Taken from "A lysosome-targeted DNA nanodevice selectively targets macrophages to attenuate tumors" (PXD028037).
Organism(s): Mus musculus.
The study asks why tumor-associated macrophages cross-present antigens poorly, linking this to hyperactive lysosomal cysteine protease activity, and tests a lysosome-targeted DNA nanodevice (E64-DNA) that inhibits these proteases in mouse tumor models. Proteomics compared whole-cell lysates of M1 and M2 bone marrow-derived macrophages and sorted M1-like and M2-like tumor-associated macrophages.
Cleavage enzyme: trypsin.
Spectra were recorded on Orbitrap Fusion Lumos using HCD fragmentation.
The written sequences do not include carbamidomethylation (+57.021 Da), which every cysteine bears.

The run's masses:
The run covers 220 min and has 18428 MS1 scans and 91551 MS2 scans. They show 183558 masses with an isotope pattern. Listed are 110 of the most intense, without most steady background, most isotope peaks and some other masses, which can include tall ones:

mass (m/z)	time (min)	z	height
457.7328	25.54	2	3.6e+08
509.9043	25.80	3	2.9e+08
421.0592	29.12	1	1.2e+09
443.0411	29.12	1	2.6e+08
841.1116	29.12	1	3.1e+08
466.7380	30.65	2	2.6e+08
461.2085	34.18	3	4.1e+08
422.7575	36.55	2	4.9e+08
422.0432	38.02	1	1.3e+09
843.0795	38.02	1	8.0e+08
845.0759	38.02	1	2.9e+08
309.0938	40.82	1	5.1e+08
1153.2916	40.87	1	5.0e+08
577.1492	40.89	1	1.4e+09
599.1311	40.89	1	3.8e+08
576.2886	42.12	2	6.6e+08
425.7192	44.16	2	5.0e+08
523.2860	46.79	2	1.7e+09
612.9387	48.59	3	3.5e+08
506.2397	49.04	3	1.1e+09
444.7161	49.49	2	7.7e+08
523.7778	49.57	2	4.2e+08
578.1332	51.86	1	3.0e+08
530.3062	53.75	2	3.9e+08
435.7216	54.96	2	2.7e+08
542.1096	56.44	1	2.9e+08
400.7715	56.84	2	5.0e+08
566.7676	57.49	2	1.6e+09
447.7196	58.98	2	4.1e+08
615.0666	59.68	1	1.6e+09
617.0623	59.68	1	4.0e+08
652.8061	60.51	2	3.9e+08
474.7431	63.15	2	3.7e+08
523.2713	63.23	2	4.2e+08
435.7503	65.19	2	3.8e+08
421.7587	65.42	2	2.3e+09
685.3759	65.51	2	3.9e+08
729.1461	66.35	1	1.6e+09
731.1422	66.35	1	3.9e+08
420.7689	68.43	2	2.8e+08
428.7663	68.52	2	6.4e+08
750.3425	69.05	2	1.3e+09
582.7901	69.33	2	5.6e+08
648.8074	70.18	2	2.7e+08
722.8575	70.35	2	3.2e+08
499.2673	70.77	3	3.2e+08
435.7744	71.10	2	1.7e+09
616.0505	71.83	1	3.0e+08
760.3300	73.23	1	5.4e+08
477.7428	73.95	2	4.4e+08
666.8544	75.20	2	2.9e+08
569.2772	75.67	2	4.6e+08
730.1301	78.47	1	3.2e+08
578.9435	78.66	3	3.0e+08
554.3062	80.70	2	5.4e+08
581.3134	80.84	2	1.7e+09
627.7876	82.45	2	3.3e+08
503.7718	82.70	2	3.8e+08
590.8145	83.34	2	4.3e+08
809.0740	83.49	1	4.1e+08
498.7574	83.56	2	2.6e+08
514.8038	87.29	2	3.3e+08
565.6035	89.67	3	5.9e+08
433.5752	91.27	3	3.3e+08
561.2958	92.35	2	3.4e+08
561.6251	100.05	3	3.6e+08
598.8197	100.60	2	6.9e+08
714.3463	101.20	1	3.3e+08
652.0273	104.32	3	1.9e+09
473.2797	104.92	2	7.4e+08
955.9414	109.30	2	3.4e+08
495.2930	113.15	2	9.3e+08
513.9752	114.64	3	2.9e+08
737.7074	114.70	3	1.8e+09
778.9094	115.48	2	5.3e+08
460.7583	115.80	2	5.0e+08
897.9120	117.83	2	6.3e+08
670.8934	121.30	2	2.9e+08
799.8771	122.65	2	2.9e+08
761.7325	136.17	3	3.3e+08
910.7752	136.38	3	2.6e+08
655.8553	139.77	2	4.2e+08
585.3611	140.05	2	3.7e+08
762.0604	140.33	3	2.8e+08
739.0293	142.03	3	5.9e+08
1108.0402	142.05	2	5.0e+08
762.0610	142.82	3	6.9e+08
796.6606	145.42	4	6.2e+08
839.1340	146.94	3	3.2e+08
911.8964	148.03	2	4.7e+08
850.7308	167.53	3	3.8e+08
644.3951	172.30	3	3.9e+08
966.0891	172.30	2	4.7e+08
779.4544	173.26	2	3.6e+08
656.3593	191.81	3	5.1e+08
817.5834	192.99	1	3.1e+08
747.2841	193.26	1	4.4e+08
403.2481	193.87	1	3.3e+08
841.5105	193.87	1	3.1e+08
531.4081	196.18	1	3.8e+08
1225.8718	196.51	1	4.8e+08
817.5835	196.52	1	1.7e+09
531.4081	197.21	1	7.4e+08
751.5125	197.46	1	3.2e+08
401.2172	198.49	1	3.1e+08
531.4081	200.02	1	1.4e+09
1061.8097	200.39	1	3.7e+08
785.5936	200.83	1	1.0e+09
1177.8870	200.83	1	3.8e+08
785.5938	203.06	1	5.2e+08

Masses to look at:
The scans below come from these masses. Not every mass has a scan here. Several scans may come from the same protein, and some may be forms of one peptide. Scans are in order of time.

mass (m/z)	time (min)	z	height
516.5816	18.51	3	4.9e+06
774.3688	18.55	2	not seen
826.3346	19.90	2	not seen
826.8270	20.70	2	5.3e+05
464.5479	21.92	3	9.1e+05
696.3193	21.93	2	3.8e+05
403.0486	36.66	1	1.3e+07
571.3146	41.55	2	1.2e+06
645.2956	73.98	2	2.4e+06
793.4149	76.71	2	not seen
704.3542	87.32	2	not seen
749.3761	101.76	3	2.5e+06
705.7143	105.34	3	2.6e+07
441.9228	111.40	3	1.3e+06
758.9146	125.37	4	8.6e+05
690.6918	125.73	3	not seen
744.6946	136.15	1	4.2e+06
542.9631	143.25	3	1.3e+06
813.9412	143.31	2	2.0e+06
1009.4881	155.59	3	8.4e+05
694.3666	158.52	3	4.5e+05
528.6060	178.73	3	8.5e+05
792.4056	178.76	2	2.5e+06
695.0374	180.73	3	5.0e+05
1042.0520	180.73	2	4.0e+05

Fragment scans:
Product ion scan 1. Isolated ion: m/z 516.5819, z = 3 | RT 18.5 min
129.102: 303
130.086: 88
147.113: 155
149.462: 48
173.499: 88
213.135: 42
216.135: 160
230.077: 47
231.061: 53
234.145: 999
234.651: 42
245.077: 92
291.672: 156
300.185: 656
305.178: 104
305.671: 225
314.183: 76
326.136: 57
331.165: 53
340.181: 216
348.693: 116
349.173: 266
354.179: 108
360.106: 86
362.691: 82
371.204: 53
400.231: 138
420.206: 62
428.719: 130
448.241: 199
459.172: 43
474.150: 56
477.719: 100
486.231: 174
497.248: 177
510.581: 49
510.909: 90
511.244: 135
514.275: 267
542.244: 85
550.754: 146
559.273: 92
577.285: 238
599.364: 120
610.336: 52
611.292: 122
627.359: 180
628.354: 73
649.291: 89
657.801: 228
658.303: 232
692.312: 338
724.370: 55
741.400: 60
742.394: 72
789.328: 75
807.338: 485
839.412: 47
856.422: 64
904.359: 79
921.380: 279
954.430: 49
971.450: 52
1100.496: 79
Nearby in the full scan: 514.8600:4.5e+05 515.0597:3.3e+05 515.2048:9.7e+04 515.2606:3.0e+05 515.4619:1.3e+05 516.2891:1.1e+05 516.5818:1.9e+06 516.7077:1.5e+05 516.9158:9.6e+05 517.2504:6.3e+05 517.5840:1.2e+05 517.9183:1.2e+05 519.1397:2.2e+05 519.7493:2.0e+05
Peaks accounted for:
y1-H2O: 129.102
y1-NH3: 130.086
y1: 147.113
y2-H2O: 216.135
int DN: 230.077
int DD: 231.061
y2: 234.145
int DE: 245.077
b5-H2O 2+: 305.178
b5-NH3 2+: 305.671
b5 2+: 314.183
y3-H2O: 331.165
y3: 349.173
int DDE: 360.106
b6-NH3 2+: 362.691
b6 2+: 371.204
b3: 400.231
b7-NH3 2+: 420.206
b7 2+: 428.719
y4: 448.241
int DDEV: 459.172
int NDDE: 474.150
b8-NH3 2+: 477.719
b8 2+: 486.231
b4-NH3: 497.248
prec-H2O 3+: 510.581
prec-NH3 3+: 510.909
prec-NH3 3+ iso1: 511.244
b4: 514.275
b9-NH3 2+: 542.244
b9 2+: 550.754
y5-H2O: 559.273
y5: 577.285
a5: 599.364
b5-NH3: 610.336
b5: 627.359
b11-NH3 2+: 649.291
b11 2+: 657.801
b11 2+ iso1: 658.303
y6: 692.312
b6-NH3: 724.370
b6: 741.400
y7-H2O: 789.328
y7: 807.338
b7: 856.422
y8-NH3: 904.359
y8: 921.380
b8-NH3: 954.430
b8: 971.450
b9: 1100.496
Sequences that fit:
1) RKDNLNDDEVDSK: 99%

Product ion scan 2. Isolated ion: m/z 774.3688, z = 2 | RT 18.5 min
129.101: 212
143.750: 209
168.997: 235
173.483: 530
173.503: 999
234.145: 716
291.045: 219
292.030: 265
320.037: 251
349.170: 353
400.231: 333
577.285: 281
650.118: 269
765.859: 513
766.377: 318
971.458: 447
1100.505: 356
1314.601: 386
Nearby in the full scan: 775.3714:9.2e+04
Same neutral mass as scan 1, in a different charge state and at about the same time. Recurring here: scan 1's b3, b8, b9, y2, y3 and y5.
Peaks accounted for:
y1-H2O: 129.101
y2: 234.145
y3: 349.170
b3: 400.231
y5: 577.285
prec-NH3 2+: 765.859
b8: 971.458
b9: 1100.505
b11: 1314.601
Sequences that fit:
1) RKDNLNDDEVDSK: 90%

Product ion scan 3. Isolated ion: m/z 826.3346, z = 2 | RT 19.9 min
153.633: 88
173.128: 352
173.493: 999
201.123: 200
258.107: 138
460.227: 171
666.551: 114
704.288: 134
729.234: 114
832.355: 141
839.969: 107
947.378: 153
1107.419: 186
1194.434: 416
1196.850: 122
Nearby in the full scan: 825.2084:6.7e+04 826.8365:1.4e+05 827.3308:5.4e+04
Peaks accounted for:
a2: 173.128
b2: 201.123
int EQ: 258.107
y4: 460.227
y6: 704.288
y7: 832.355
y8: 947.378
y9: 1107.419
y10: 1194.434
Sequences that fit:
1) SIEQSCDQDENGNR: 99%

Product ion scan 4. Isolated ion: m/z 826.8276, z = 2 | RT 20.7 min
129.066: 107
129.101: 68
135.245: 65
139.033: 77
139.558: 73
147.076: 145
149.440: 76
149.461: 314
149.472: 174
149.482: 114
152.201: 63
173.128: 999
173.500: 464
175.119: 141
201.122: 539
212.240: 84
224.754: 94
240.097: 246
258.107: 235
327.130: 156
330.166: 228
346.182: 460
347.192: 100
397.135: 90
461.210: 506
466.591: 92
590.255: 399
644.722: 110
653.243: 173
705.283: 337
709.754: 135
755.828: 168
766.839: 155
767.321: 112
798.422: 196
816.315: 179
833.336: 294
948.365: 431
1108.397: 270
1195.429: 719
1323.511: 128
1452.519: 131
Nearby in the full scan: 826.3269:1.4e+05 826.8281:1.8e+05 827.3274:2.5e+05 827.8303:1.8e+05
Against scan 3, the neutral mass is about 0.99 Da heavier. The peaks in common include scan 3's b2. Moved by the same mass: scan 3's y4 to 461.210, y7 to 833.336, y9 to 1108.397, y10 to 1195.429.
Peaks accounted for:
a2: 173.128
y1: 175.119
b2: 201.122
int EQ-H2O: 240.097
int EQ: 258.107
b3: 330.166
y3: 346.182
y4: 461.210
y5: 590.255
y11-H2O 2+: 653.243
b6: 705.283
y7-NH3: 816.315
y7: 833.336
b8: 948.365
y9: 1108.397
y10: 1195.429
y12: 1452.519
Sequences that fit:
1) SIEQSCDQDEN[+0.9840]GNR: 98%

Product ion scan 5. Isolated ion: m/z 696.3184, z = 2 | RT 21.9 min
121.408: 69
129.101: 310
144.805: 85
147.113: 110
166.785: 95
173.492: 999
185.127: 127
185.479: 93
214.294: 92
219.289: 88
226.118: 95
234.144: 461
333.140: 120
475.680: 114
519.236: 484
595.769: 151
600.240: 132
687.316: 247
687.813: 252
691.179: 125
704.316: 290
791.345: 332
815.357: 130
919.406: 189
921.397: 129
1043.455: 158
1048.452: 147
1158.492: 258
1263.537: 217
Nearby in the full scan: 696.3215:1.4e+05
Relative to scan 2, the neutral mass is about 156.10 Da lighter. The peaks in common include scan 2's y2. Moved by the same mass: scan 2's b8 to 815.357 (b7 here), b11 to 1158.492 (b10 here).
Peaks accounted for:
y1-H2O: 129.101
y1: 147.113
b2-H2O: 226.118
y2: 234.144
prec-H2O 2+: 687.316
prec-NH3 2+: 687.813
b7: 815.357
y8: 921.397
b9: 1043.455
b10: 1158.492
y11: 1263.537
Sequences that fit:
1) KDNLNDDEVDSK: 99%

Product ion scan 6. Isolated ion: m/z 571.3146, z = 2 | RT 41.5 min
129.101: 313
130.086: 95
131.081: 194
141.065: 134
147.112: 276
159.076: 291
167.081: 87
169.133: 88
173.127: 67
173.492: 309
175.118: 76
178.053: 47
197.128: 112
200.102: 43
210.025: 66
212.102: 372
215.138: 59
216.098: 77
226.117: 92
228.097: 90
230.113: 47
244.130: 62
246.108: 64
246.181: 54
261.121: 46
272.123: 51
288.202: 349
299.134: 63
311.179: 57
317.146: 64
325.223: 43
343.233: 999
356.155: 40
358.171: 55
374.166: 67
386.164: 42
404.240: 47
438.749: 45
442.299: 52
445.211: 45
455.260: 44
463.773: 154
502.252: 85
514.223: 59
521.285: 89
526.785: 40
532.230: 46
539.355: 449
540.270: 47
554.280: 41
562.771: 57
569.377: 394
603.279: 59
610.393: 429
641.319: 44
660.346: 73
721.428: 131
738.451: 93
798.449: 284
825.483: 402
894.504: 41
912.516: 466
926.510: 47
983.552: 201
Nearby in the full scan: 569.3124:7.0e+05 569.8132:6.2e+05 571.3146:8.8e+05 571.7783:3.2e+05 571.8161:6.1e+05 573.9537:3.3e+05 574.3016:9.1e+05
Peaks accounted for:
y1-H2O: 129.101
y1-NH3: 130.086
a2: 131.081
b2-H2O: 141.065
y1: 147.112
b2: 159.076
int PV-CO: 169.133
int PV: 197.128
int QA: 200.102
b3-H2O: 212.102
int SQ: 216.098
int SAS-H2O: 228.097
b3: 230.113
int SAS: 246.108
y2: 246.181
b4-H2O: 299.134
b4: 317.146
y3-H2O: 325.223
y3: 343.233
int ASSQ: 374.166
b5-H2O: 386.164
y8-H2O 2+: 404.240
y4: 442.299
b6-H2O: 514.223
y11-H2O 2+: 526.785
b6: 532.230
y5: 539.355
b7: 603.279
y6: 610.393
y7-NH3: 721.428
y7: 738.451
y8: 825.483
y9-H2O: 894.504
y9: 912.516
y10: 983.552
Sequences that fit:
1) ASASSQAPVPVK: 99%

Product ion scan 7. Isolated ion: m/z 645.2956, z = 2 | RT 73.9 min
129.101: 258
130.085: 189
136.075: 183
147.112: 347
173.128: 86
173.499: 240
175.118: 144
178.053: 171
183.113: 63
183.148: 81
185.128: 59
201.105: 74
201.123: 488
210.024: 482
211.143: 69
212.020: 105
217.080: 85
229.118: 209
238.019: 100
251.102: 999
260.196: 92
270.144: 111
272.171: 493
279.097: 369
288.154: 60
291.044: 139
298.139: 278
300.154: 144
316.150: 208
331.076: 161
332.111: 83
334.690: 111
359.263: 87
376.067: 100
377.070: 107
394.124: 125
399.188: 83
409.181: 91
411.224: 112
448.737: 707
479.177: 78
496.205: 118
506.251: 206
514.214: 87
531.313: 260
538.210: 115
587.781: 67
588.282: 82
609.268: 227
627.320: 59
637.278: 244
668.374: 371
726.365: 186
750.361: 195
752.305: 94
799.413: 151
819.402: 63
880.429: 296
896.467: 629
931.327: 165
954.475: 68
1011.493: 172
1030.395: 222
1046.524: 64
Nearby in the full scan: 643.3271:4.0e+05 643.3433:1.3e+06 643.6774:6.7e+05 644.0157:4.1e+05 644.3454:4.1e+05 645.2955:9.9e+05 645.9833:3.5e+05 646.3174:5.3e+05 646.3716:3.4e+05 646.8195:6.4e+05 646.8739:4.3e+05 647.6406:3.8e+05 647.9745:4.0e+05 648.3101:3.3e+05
Peaks accounted for:
y1-H2O: 129.101
y1-NH3: 130.085
imm(Y): 136.075
y1: 147.112
a2: 251.102
y2: 260.196
b2: 279.097
y6 2+: 334.690
y3: 359.263
b3: 394.124
int HGDV: 409.181
y8 2+: 448.737
y9 2+: 506.251
y5: 531.313
int PMHGD: 538.210
y10 2+: 587.781
y10 2+ iso1: 588.282
int PMHGDV: 637.278
y6: 668.374
y7: 799.413
y8: 896.467
b8: 931.327
y9: 1011.493
b9: 1030.395
Sequences that fit:
1) DYDPMHGDVIK: 99%

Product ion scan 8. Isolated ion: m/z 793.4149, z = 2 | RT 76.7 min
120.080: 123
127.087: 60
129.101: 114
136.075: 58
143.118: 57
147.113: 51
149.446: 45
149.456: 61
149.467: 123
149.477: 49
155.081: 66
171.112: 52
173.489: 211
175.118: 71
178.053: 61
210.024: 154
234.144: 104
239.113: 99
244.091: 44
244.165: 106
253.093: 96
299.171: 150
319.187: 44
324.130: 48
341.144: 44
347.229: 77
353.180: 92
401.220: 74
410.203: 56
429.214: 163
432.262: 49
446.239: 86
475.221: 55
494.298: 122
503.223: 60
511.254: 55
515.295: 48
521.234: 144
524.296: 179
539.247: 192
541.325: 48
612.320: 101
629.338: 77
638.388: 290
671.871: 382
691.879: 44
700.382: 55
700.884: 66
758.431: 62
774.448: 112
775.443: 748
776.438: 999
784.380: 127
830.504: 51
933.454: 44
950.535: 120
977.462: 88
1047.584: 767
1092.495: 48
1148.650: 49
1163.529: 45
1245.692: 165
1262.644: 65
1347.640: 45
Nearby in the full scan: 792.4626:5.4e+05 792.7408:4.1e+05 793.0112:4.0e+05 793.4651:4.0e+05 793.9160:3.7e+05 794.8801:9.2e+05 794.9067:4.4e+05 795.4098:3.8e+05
Peaks accounted for:
y1-H2O: 129.101
y1: 147.113
b3: 244.091
y2: 244.165
b4: 341.144
int GPPT: 353.180
int PPSQ: 410.203
a6: 511.254
y10-H2O 2+: 515.295
b6-H2O: 521.234
y10 2+: 524.296
b6: 539.247
y5: 541.325
y6: 638.388
y13 2+: 671.871
y14-NH3 2+: 691.879
y14 2+: 700.382
y14 2+ iso1: 700.884
y9: 950.535
y10: 1047.584
y11: 1148.650
y12: 1245.692
Sequences that fit:
1) GEGPPTPPSQPPLSPK: 99%

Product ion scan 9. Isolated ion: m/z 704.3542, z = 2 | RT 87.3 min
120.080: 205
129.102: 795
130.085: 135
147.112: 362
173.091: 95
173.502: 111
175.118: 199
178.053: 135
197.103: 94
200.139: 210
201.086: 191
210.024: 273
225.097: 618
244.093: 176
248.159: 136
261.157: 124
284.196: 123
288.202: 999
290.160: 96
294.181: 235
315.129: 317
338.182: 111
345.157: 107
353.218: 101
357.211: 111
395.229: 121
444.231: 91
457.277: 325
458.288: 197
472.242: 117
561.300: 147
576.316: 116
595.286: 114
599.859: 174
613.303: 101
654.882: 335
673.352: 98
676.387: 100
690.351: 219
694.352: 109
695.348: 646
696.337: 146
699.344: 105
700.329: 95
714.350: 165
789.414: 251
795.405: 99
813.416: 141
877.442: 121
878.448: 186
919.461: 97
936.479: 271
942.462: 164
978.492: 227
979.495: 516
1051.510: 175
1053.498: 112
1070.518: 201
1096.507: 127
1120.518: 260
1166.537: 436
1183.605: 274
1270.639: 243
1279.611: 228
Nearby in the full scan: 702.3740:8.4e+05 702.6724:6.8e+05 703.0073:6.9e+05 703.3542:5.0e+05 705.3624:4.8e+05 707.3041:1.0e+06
Peaks accounted for:
imm(F): 120.080
y1-H2O: 129.102
y1-NH3: 130.085
y1: 147.112
a2: 197.103
b2: 225.097
y2: 294.181
b3: 338.182
y3: 395.229
b5: 595.286
y5: 613.303
b6: 694.352
prec-H2O 2+: 695.348
y6-H2O: 696.337
y6: 714.350
b7: 795.405
y7: 813.416
y8: 942.462
y9-NH3: 1053.498
y9: 1070.518
b10-H2O: 1096.507
y10: 1183.605
y11: 1270.639
Sequences that fit:
1) HSLQEVTSMTFK: 99%

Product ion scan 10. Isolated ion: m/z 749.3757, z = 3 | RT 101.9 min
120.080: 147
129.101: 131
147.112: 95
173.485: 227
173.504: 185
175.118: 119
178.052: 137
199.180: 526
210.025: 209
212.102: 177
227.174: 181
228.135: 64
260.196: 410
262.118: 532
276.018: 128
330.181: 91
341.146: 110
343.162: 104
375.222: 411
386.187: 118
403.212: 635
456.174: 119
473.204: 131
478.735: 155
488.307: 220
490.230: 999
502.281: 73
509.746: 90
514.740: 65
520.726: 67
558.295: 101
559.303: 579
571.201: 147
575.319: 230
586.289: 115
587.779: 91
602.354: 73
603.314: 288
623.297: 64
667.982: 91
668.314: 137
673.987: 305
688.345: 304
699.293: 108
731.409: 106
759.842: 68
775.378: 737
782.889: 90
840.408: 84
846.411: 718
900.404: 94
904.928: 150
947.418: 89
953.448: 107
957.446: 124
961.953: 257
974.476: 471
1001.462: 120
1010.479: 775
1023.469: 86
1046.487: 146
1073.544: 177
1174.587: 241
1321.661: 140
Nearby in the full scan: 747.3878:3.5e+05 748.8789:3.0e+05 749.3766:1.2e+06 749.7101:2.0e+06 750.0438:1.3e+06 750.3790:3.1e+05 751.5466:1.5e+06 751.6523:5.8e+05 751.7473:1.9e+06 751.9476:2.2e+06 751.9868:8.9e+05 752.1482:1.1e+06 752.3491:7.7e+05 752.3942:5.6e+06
Peaks accounted for:
imm(F): 120.080
y1: 175.118
a2: 199.180
int PN: 212.102
b2: 227.174
int VQ: 228.135
int PNE: 341.146
y3-NH3: 386.187
y3: 403.212
int PNED: 456.174
y9-H2O 2+: 478.735
y4: 502.281
y5: 559.303
int PNEDD: 571.201
y18 3+: 673.987
y6: 688.345
int PNEDDK: 699.293
y7: 775.378
y14 2+: 782.889
y15 2+: 840.408
y8: 846.411
y16 2+: 904.928
y17-NH3 2+: 953.448
y9-NH3: 957.446
y17 2+: 961.953
y9: 974.476
y18-H2O 2+: 1001.462
y18 2+: 1010.479
y10: 1073.544
y11: 1174.587
y12: 1321.661
Sequences that fit:
1) ILPNEDDKFTVQASEGVPMR: 99%

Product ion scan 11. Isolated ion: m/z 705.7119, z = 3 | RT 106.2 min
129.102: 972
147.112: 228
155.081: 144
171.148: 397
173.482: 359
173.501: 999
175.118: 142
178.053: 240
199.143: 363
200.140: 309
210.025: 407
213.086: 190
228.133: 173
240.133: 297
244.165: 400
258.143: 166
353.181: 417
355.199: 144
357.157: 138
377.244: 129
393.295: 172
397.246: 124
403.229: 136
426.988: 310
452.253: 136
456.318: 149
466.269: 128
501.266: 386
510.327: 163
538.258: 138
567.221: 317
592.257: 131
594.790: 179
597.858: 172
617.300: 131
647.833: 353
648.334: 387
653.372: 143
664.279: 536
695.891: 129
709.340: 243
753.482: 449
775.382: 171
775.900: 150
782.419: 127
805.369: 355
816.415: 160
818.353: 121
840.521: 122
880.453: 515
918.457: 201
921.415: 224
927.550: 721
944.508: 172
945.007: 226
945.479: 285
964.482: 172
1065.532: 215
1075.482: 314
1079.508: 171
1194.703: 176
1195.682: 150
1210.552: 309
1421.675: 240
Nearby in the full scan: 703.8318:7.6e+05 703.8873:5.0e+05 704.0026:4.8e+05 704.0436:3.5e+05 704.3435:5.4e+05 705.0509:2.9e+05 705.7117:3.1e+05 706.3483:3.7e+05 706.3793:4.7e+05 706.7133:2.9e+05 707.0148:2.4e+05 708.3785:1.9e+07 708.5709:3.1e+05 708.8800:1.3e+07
Peaks accounted for:
y1-H2O: 129.102
y1: 147.112
b2-H2O: 240.133
y2: 244.165
b2: 258.143
b3: 355.199
y7 2+: 377.244
int PSIV: 397.246
b4: 452.253
y4: 456.318
int PSIVL: 510.327
b10 2+: 538.258
int PPCPD: 567.221
b11 2+: 594.790
y12 2+: 597.858
int PPPCPD: 664.279
b6: 709.340
y7: 753.482
y8: 840.521
b8: 921.415
y9: 927.550
b10: 1075.482
y12: 1194.703
Sequences that fit:
1) KEPPPCPDPGISSPSIVLPK: 99%

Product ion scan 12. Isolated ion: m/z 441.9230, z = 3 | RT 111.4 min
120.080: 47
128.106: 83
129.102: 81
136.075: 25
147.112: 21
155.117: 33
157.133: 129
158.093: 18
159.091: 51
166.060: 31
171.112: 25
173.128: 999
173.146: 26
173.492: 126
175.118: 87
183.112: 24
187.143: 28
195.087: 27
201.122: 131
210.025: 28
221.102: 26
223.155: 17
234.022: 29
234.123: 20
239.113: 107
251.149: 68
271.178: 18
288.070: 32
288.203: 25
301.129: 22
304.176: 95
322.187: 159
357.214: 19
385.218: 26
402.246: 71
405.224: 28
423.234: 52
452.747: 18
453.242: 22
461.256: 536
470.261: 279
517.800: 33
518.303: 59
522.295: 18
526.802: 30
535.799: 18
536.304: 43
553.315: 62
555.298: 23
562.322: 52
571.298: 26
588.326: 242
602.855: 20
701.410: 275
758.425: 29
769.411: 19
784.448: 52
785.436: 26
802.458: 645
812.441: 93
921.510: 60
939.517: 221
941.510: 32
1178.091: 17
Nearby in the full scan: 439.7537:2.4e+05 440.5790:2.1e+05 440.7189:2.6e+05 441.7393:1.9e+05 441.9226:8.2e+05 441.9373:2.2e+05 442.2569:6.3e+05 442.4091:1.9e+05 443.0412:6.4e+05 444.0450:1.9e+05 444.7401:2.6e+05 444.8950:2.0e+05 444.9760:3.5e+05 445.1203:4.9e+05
Peaks accounted for:
y1-NH3: 158.093
imm(W): 159.091
int VA: 171.112
a2: 173.128
y1: 175.118
b2-H2O: 183.112
b2: 201.122
int HT-H2O: 221.102
int IH-CO: 223.155
int HT: 239.113
int IH: 251.149
y2-NH3: 271.178
y2: 288.203
int WN: 301.129
int AIH: 322.187
y3-NH3: 385.218
y3: 402.246
int AIHT: 423.234
y7-H2O 2+: 461.256
y7 2+: 470.261
y8-H2O 2+: 517.800
y8 2+: 526.802
y9-H2O 2+: 553.315
y9 2+: 562.322
y4-NH3: 571.298
y4: 588.326
y10-H2O 2+: 602.855
y5: 701.410
y6-H2O: 784.448
y6-NH3: 785.436
y6: 802.458
y7-H2O: 921.510
y7: 939.517
Sequences that fit:
1) TVAIHTLWNIR: 99%

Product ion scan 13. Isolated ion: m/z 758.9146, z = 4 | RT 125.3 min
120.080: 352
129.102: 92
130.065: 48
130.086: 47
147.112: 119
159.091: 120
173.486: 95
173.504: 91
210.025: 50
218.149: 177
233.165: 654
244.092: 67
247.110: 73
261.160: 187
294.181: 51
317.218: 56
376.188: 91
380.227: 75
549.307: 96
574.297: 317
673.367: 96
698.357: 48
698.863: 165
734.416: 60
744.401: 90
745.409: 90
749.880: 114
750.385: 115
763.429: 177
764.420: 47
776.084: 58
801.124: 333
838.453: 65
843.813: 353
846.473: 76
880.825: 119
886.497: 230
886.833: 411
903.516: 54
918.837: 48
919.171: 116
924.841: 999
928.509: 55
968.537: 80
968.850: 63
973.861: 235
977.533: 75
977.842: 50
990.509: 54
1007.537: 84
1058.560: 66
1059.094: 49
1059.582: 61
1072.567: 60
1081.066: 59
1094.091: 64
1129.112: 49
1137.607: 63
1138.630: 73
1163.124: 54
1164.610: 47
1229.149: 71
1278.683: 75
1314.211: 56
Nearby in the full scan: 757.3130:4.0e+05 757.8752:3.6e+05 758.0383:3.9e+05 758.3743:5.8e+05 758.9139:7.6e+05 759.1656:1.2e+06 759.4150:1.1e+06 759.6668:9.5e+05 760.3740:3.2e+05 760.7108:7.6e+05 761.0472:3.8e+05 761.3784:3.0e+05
Peaks accounted for:
imm(F): 120.080
y1-H2O: 129.102
y1-NH3: 130.086
y1: 147.112
y2: 218.149
a2: 233.165
int DQ: 244.092
b2: 261.160
y3: 317.218
b3: 376.188
y7 2+: 380.227
y5: 549.307
y21 3+: 734.416
y22 3+: 763.429
y23 3+: 801.124
y24 3+: 843.813
y8: 846.473
y25 3+: 886.497
y25 3+ iso1: 886.833
y26 3+: 924.841
y27 3+: 973.861
b19 2+: 1058.560
b20 2+: 1094.091
b21-NH3 2+: 1129.112
b21 2+: 1137.607
Sequences that fit:
1) LFDQQLSPGLRPRPQVPGEASPITMVAK: 99%

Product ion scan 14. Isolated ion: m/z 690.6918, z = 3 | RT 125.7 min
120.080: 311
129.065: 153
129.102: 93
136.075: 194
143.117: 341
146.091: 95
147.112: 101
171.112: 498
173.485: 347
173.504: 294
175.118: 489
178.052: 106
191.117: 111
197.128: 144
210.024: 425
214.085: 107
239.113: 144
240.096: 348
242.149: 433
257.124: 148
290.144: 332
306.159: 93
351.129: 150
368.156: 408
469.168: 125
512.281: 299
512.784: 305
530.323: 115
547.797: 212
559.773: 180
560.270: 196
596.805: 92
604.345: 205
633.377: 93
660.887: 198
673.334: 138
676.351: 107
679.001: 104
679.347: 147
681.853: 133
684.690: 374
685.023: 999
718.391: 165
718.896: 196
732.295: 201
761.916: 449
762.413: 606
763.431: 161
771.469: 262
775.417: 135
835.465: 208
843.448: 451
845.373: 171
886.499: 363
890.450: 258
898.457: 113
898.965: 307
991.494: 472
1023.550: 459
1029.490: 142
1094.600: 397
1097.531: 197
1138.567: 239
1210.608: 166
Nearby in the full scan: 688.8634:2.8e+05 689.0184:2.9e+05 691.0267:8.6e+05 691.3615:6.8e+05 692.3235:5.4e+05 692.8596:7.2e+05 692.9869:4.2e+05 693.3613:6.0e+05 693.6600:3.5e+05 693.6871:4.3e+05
Peaks accounted for:
imm(Y): 136.075
y1: 175.118
b2-H2O: 239.113
b2-NH3: 240.096
int QL: 242.149
b2: 257.124
b3-NH3: 368.156
y8 2+: 512.281
y8 2+ iso1: 512.784
y4: 530.323
y9 2+: 547.797
y10 2+: 604.345
y11 2+: 660.887
prec-H2O 3+: 684.690
prec-NH3 3+: 685.023
y12 2+: 718.391
y12 2+ iso1: 718.896
b6-H2O: 732.295
y13 2+: 761.916
y13 2+ iso1: 762.413
y6: 771.469
y14 2+: 843.448
b7-H2O: 845.373
y7: 886.499
y15-H2O 2+: 898.457
y15-NH3 2+: 898.965
y8: 1023.550
b9-H2O: 1029.490
y9: 1094.600
Sequences that fit:
1) QQQYSDLLAHDQLLLER: 99%

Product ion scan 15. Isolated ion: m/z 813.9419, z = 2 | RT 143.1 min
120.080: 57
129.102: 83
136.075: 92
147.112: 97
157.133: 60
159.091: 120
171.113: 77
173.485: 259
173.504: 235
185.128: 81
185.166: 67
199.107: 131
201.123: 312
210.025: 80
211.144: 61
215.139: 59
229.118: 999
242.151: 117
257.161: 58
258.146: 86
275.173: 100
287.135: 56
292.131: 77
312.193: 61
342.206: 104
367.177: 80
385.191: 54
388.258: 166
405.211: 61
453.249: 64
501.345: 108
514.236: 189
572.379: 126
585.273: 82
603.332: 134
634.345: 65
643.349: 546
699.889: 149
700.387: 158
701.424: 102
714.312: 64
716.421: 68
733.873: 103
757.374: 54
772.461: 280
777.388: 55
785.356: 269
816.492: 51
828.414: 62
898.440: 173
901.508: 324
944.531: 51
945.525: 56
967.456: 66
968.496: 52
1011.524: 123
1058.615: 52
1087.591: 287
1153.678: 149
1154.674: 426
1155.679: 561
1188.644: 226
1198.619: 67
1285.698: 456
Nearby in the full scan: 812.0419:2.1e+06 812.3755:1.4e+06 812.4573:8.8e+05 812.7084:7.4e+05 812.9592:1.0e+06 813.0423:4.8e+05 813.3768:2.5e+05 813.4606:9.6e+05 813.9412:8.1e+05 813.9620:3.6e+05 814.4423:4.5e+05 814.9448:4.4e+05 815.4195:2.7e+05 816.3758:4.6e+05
Peaks accounted for:
y1-H2O: 129.102
y1: 147.112
int AI-CO: 157.133
imm(W): 159.091
int PT-CO: 171.113
int AI: 185.128
int PT: 199.107
a2: 201.123
int LP: 211.144
b2: 229.118
int IQ: 242.151
y2-H2O: 257.161
y2-NH3: 258.146
y2: 275.173
int LPT: 312.193
b3: 342.206
int PTW-H2O: 367.177
int PTW: 385.191
y3: 388.258
y4: 501.345
int PTWE: 514.236
y5: 572.379
int PTWEA: 585.273
y11-H2O 2+: 634.345
y11 2+: 643.349
y12 2+: 699.889
y12 2+ iso1: 700.387
y6: 701.424
int PTWEAE: 714.312
y7: 772.461
y8: 901.508
y9: 1087.591
y10: 1188.644
y11: 1285.698
Sequences that fit:
1) VELPTWEAEAIIQK: 99%

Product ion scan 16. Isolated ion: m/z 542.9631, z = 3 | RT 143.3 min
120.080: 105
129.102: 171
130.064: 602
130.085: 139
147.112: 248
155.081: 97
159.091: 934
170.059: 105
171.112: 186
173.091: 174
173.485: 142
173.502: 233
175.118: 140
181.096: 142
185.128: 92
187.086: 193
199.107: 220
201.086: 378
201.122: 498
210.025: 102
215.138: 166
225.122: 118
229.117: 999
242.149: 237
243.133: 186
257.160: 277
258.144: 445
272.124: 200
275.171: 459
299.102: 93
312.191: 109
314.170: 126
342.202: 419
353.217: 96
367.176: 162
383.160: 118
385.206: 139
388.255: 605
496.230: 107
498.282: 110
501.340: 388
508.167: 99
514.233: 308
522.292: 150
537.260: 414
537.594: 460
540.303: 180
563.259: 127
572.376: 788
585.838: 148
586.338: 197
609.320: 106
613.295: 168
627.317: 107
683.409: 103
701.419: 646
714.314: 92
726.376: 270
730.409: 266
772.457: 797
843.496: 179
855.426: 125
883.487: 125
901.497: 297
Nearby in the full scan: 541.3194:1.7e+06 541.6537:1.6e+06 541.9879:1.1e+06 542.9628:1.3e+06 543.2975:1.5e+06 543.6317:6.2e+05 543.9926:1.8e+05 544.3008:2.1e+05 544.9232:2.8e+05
Same neutral mass as scan 15, at another charge and at about the same time. Shared peaks include that scan's y1, y2, y3, y4, y5, y6, y7 and y8.
Peaks accounted for:
y1-H2O: 129.102
y1-NH3: 130.085
y1: 147.112
imm(W): 159.091
int PT-CO: 171.112
int EA-CO: 173.091
int PT-H2O: 181.096
int AI: 185.128
int PT: 199.107
int EA: 201.086
a2: 201.122
int EL-CO: 215.138
int EL-H2O: 225.122
b2: 229.117
int IQ: 242.149
int EL: 243.133
y2-H2O: 257.160
y2-NH3: 258.144
int AEA: 272.124
y2: 275.171
int LPT: 312.191
int EAI: 314.170
b3: 342.202
int AEAI: 385.206
y3: 388.255
y4: 501.340
b5-H2O: 522.292
b5: 540.303
y5: 572.376
y6-H2O: 683.409
y6: 701.419
int PTWEAE: 714.314
b6: 726.376
y7: 772.457
b7: 855.426
y8-H2O: 883.487
y8: 901.497
Sequences that fit:
1) VELPTWEAEAIIQK: 99%

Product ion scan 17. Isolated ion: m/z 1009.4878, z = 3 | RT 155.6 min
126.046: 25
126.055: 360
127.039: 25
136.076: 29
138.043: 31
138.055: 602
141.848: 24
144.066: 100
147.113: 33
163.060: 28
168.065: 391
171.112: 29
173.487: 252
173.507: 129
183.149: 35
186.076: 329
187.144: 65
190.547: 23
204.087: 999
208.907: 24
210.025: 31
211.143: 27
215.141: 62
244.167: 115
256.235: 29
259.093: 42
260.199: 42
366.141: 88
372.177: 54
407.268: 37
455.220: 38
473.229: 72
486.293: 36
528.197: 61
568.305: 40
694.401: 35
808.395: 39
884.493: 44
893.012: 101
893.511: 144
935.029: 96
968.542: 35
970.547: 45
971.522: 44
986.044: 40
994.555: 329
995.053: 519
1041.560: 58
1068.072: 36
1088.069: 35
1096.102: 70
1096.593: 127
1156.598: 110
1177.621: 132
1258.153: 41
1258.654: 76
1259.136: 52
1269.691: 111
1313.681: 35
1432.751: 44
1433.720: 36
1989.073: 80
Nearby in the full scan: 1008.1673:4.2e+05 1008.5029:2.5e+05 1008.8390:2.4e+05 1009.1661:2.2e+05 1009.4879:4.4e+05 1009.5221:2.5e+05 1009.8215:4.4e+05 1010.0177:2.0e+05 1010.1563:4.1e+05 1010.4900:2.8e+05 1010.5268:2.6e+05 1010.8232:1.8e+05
Peaks accounted for:
oxonium HexNAc fragment: 138.055
oxonium HexNAc fragment: 144.066
y1: 147.113
oxonium HexNAc-2H2O: 168.065
int LG: 171.112
oxonium HexNAc-H2O: 186.076
y3 2+: 187.144
oxonium HexNAc: 204.087
int TL: 215.141
y2: 260.199
oxonium HexHexNAc: 366.141
oxonium Hex2HexNAc: 528.197
b8: 884.493
Y0 2+: 893.012
Y0 2+ iso1: 893.511
Y1 2+: 994.555
Y1 2+ iso1: 995.053
b10: 1096.593
Y4 2+: 1258.153
Y4 2+ iso1: 1258.654
Sequences that fit:
1) FKNVLGQPPDNTTLLK plus an N-glycan near 1241 Da; its composition is open: 90%

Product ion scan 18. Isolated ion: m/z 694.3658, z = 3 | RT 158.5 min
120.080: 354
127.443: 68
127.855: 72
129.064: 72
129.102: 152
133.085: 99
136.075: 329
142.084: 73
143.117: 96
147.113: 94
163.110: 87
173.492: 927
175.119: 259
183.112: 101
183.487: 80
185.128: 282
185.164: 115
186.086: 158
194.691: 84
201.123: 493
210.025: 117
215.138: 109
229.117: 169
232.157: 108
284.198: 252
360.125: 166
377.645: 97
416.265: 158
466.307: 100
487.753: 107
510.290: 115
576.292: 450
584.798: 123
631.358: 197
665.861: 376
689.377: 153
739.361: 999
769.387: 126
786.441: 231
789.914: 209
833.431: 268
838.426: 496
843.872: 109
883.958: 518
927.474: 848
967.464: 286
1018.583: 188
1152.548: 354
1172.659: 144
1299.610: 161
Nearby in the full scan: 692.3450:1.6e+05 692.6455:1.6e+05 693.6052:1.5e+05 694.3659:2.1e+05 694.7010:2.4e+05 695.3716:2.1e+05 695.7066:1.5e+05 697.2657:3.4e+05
Peaks accounted for:
imm(F): 120.080
imm(Y): 136.075
y1: 175.119
b2: 185.128
b3: 284.198
y3: 416.265
y4: 576.292
y5: 739.361
y6: 838.426
y7: 967.464
y9: 1152.548
y10: 1299.610
Sequences that fit:
1) IAVIGQSLFGQEVYCQLR: 99%

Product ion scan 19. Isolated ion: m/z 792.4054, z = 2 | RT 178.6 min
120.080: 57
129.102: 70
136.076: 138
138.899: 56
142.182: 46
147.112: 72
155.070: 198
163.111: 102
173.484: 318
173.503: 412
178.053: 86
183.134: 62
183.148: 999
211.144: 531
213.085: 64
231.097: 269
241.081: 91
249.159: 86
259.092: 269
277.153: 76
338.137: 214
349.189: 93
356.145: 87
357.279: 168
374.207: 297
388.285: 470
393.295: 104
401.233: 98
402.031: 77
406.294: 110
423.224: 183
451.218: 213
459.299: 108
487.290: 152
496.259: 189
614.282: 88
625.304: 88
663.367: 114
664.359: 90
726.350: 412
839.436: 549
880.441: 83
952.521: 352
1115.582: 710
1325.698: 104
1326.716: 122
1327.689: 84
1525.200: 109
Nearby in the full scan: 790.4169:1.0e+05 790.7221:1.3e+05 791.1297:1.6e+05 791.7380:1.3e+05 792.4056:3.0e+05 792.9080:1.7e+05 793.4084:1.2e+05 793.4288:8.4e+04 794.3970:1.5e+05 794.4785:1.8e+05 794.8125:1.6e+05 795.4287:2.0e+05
Peaks accounted for:
imm(F): 120.080
y1-H2O: 129.102
imm(Y): 136.076
y1: 147.112
int PI-CO: 183.148
int PI: 211.144
a2: 231.097
b2-H2O: 241.081
int IY-CO: 249.159
b2: 259.092
int IY: 277.153
b3-H2O: 338.137
y3: 349.189
b3: 356.145
int PIY: 374.207
b4-H2O: 451.218
int PIYI: 487.290
y4: 496.259
b5-H2O: 614.282
y5: 625.304
y11 2+: 663.367
y6: 726.350
y7: 839.436
y8: 952.521
y9: 1115.582
y11: 1325.698
Sequences that fit:
1) EEPIYIITEFMAK: 99%

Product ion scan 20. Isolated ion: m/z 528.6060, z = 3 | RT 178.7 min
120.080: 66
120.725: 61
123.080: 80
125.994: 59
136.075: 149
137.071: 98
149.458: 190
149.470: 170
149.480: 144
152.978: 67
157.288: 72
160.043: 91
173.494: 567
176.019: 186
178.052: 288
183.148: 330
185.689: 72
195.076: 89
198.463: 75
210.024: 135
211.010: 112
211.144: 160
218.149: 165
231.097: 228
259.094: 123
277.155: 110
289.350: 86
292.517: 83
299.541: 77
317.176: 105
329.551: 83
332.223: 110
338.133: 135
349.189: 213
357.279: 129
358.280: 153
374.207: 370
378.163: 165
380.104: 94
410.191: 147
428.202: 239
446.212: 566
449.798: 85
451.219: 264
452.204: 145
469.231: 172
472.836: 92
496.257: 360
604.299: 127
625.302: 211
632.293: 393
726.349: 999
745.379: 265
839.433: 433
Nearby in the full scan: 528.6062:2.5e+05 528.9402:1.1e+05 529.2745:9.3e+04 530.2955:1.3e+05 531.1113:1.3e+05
Same neutral mass as scan 19, at another charge and at about the same time. Recurring here: scan 19's b2, y3, y4, y5, y6 and y7.
Peaks accounted for:
imm(F): 120.080
imm(Y): 136.075
int PI-CO: 183.148
int PI: 211.144
y2: 218.149
a2: 231.097
b2: 259.094
int IY: 277.155
b3-H2O: 338.133
y3: 349.189
int PIY: 374.207
int TEF: 378.163
b4-H2O: 451.219
b4: 469.231
y4: 496.257
a5: 604.299
y5: 625.302
b5: 632.293
y6: 726.349
b6: 745.379
y7: 839.433
Sequences that fit:
1) EEPIYIITEFMAK: 99%

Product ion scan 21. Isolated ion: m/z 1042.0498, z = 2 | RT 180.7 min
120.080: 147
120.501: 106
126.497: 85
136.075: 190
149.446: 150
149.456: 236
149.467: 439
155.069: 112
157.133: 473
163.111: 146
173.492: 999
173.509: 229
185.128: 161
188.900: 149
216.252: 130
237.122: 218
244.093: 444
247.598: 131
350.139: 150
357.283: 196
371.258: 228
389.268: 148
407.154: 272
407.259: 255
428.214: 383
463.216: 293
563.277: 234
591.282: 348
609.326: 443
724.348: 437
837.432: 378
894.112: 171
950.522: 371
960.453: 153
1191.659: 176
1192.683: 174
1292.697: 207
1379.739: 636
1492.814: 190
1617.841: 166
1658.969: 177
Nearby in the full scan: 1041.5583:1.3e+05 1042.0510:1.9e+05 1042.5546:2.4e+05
Peaks accounted for:
imm(F): 120.080
imm(Y): 136.075
a2: 157.133
b2: 185.128
int QD: 244.093
int QDY: 407.154
y3: 407.259
b4: 428.214
int SDFL: 463.216
a5: 563.277
b5: 591.282
y5: 609.326
y6: 724.348
y7: 837.432
y8: 950.522
y10: 1191.659
y11: 1292.697
y12: 1379.739
y13: 1492.814
Sequences that fit:
1) AIQDYLSTQLLLDSDFLK: 99%

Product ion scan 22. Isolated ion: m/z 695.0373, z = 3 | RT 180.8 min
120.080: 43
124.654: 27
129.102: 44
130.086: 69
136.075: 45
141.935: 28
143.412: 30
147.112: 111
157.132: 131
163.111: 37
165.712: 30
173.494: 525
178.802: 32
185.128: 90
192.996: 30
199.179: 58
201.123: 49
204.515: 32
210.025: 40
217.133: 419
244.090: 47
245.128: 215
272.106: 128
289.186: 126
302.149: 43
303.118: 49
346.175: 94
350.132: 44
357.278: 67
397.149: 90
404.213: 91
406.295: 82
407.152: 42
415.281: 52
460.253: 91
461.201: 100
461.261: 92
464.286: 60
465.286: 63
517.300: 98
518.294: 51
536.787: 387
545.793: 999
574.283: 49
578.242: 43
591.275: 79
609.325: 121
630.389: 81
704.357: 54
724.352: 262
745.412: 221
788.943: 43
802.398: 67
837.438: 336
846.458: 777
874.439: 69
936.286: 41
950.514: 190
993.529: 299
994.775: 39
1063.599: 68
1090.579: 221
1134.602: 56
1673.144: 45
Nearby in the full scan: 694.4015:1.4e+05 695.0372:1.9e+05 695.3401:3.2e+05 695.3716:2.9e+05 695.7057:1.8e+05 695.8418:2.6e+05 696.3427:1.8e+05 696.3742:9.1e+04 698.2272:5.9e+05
The same neutral mass as scan 21, in a different charge state and at about the same time. Recurring here: that scan's b2, b5, y5, y6, y7 and y8.
Peaks accounted for:
imm(F): 120.080
y1-H2O: 129.102
y1-NH3: 130.086
imm(Y): 136.075
y1: 147.112
a2: 157.132
b2: 185.128
int SDF: 350.132
int QDY: 407.152
b5: 591.275
y5: 609.325
b6: 704.357
y6: 724.352
y7: 837.438
y8: 950.514
y9: 1063.599
Sequences that fit:
1) AIQDYLSTQLLLDSDFLK: 99%

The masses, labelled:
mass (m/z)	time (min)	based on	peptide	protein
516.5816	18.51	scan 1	RKDNLNDDEVDSK	Lyn
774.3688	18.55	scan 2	RKDNLNDDEVDSK	Lyn
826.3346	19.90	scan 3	SIEQSCDQDENGNR	Stx2
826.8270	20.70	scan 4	SIEQSCDQDEN[+0.9840]GNR	Stx2
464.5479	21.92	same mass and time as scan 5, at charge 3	KDNLNDDEVDSK	Lyn
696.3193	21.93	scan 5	KDNLNDDEVDSK	Lyn
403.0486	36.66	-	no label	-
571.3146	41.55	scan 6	ASASSQAPVPVK	Inpp5d
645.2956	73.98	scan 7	DYDPMHGDVIK	Lyn
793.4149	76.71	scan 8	GEGPPTPPSQPPLSPK	Inpp5d
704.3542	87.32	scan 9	HSLQEVTSMTFK	Inpp5d
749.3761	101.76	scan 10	ILPNEDDKFTVQASEGVPMR	Inpp5d
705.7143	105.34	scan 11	KEPPPCPDPGISSPSIVLPK	Inpp5d
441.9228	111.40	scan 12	TVAIHTLWNIR	Inpp5d
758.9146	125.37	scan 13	LFDQQLSPGLRPRPQVPGEASPITMVAK	Inpp5d
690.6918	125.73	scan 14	QQQYSDLLAHDQLLLER	Inpp5d
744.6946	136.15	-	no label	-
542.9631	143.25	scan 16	VELPTWEAEAIIQK	Inpp5d
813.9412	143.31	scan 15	VELPTWEAEAIIQK	Inpp5d
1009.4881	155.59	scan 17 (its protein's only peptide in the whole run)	FKNVLGQPPDNTTLLK with an N-glycan of about 1241 Da, composition not settled	RIKEN cDNA D430041D05 gene (A0A2R8VKG2) (rests on one peptide)
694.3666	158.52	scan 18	IAVIGQSLFGQEVYCQLR	Aldh1l1
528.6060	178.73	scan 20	EEPIYIITEFMAK	Lyn
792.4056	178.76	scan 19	EEPIYIITEFMAK	Lyn
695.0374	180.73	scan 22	AIQDYLSTQLLLDSDFLK	Inpp5d
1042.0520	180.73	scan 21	AIQDYLSTQLLLDSDFLK	Inpp5d

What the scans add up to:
- Scans 1, 2, 5, 7, 19 and 20: 4 peptides of Tyrosine-protein kinase Lyn (Lyn, P25911). These scans cover residues 8-20, 171-181 and 312-324 of its 512 residues.
- Scans 6, 8, 9, 10, 11, 12, 13, 14, 15, 16, 21 and 22: 10 peptides of Phosphatidylinositol 3,4,5-trisphosphate 5-phosphatase 1 (Inpp5d, Q9ES52). These scans cover residues 58-77, 186-203, 240-267, 470-492, 595-608, 611-627, 959-974, 1044-1063 and 1113-1124 of its 1191 residues.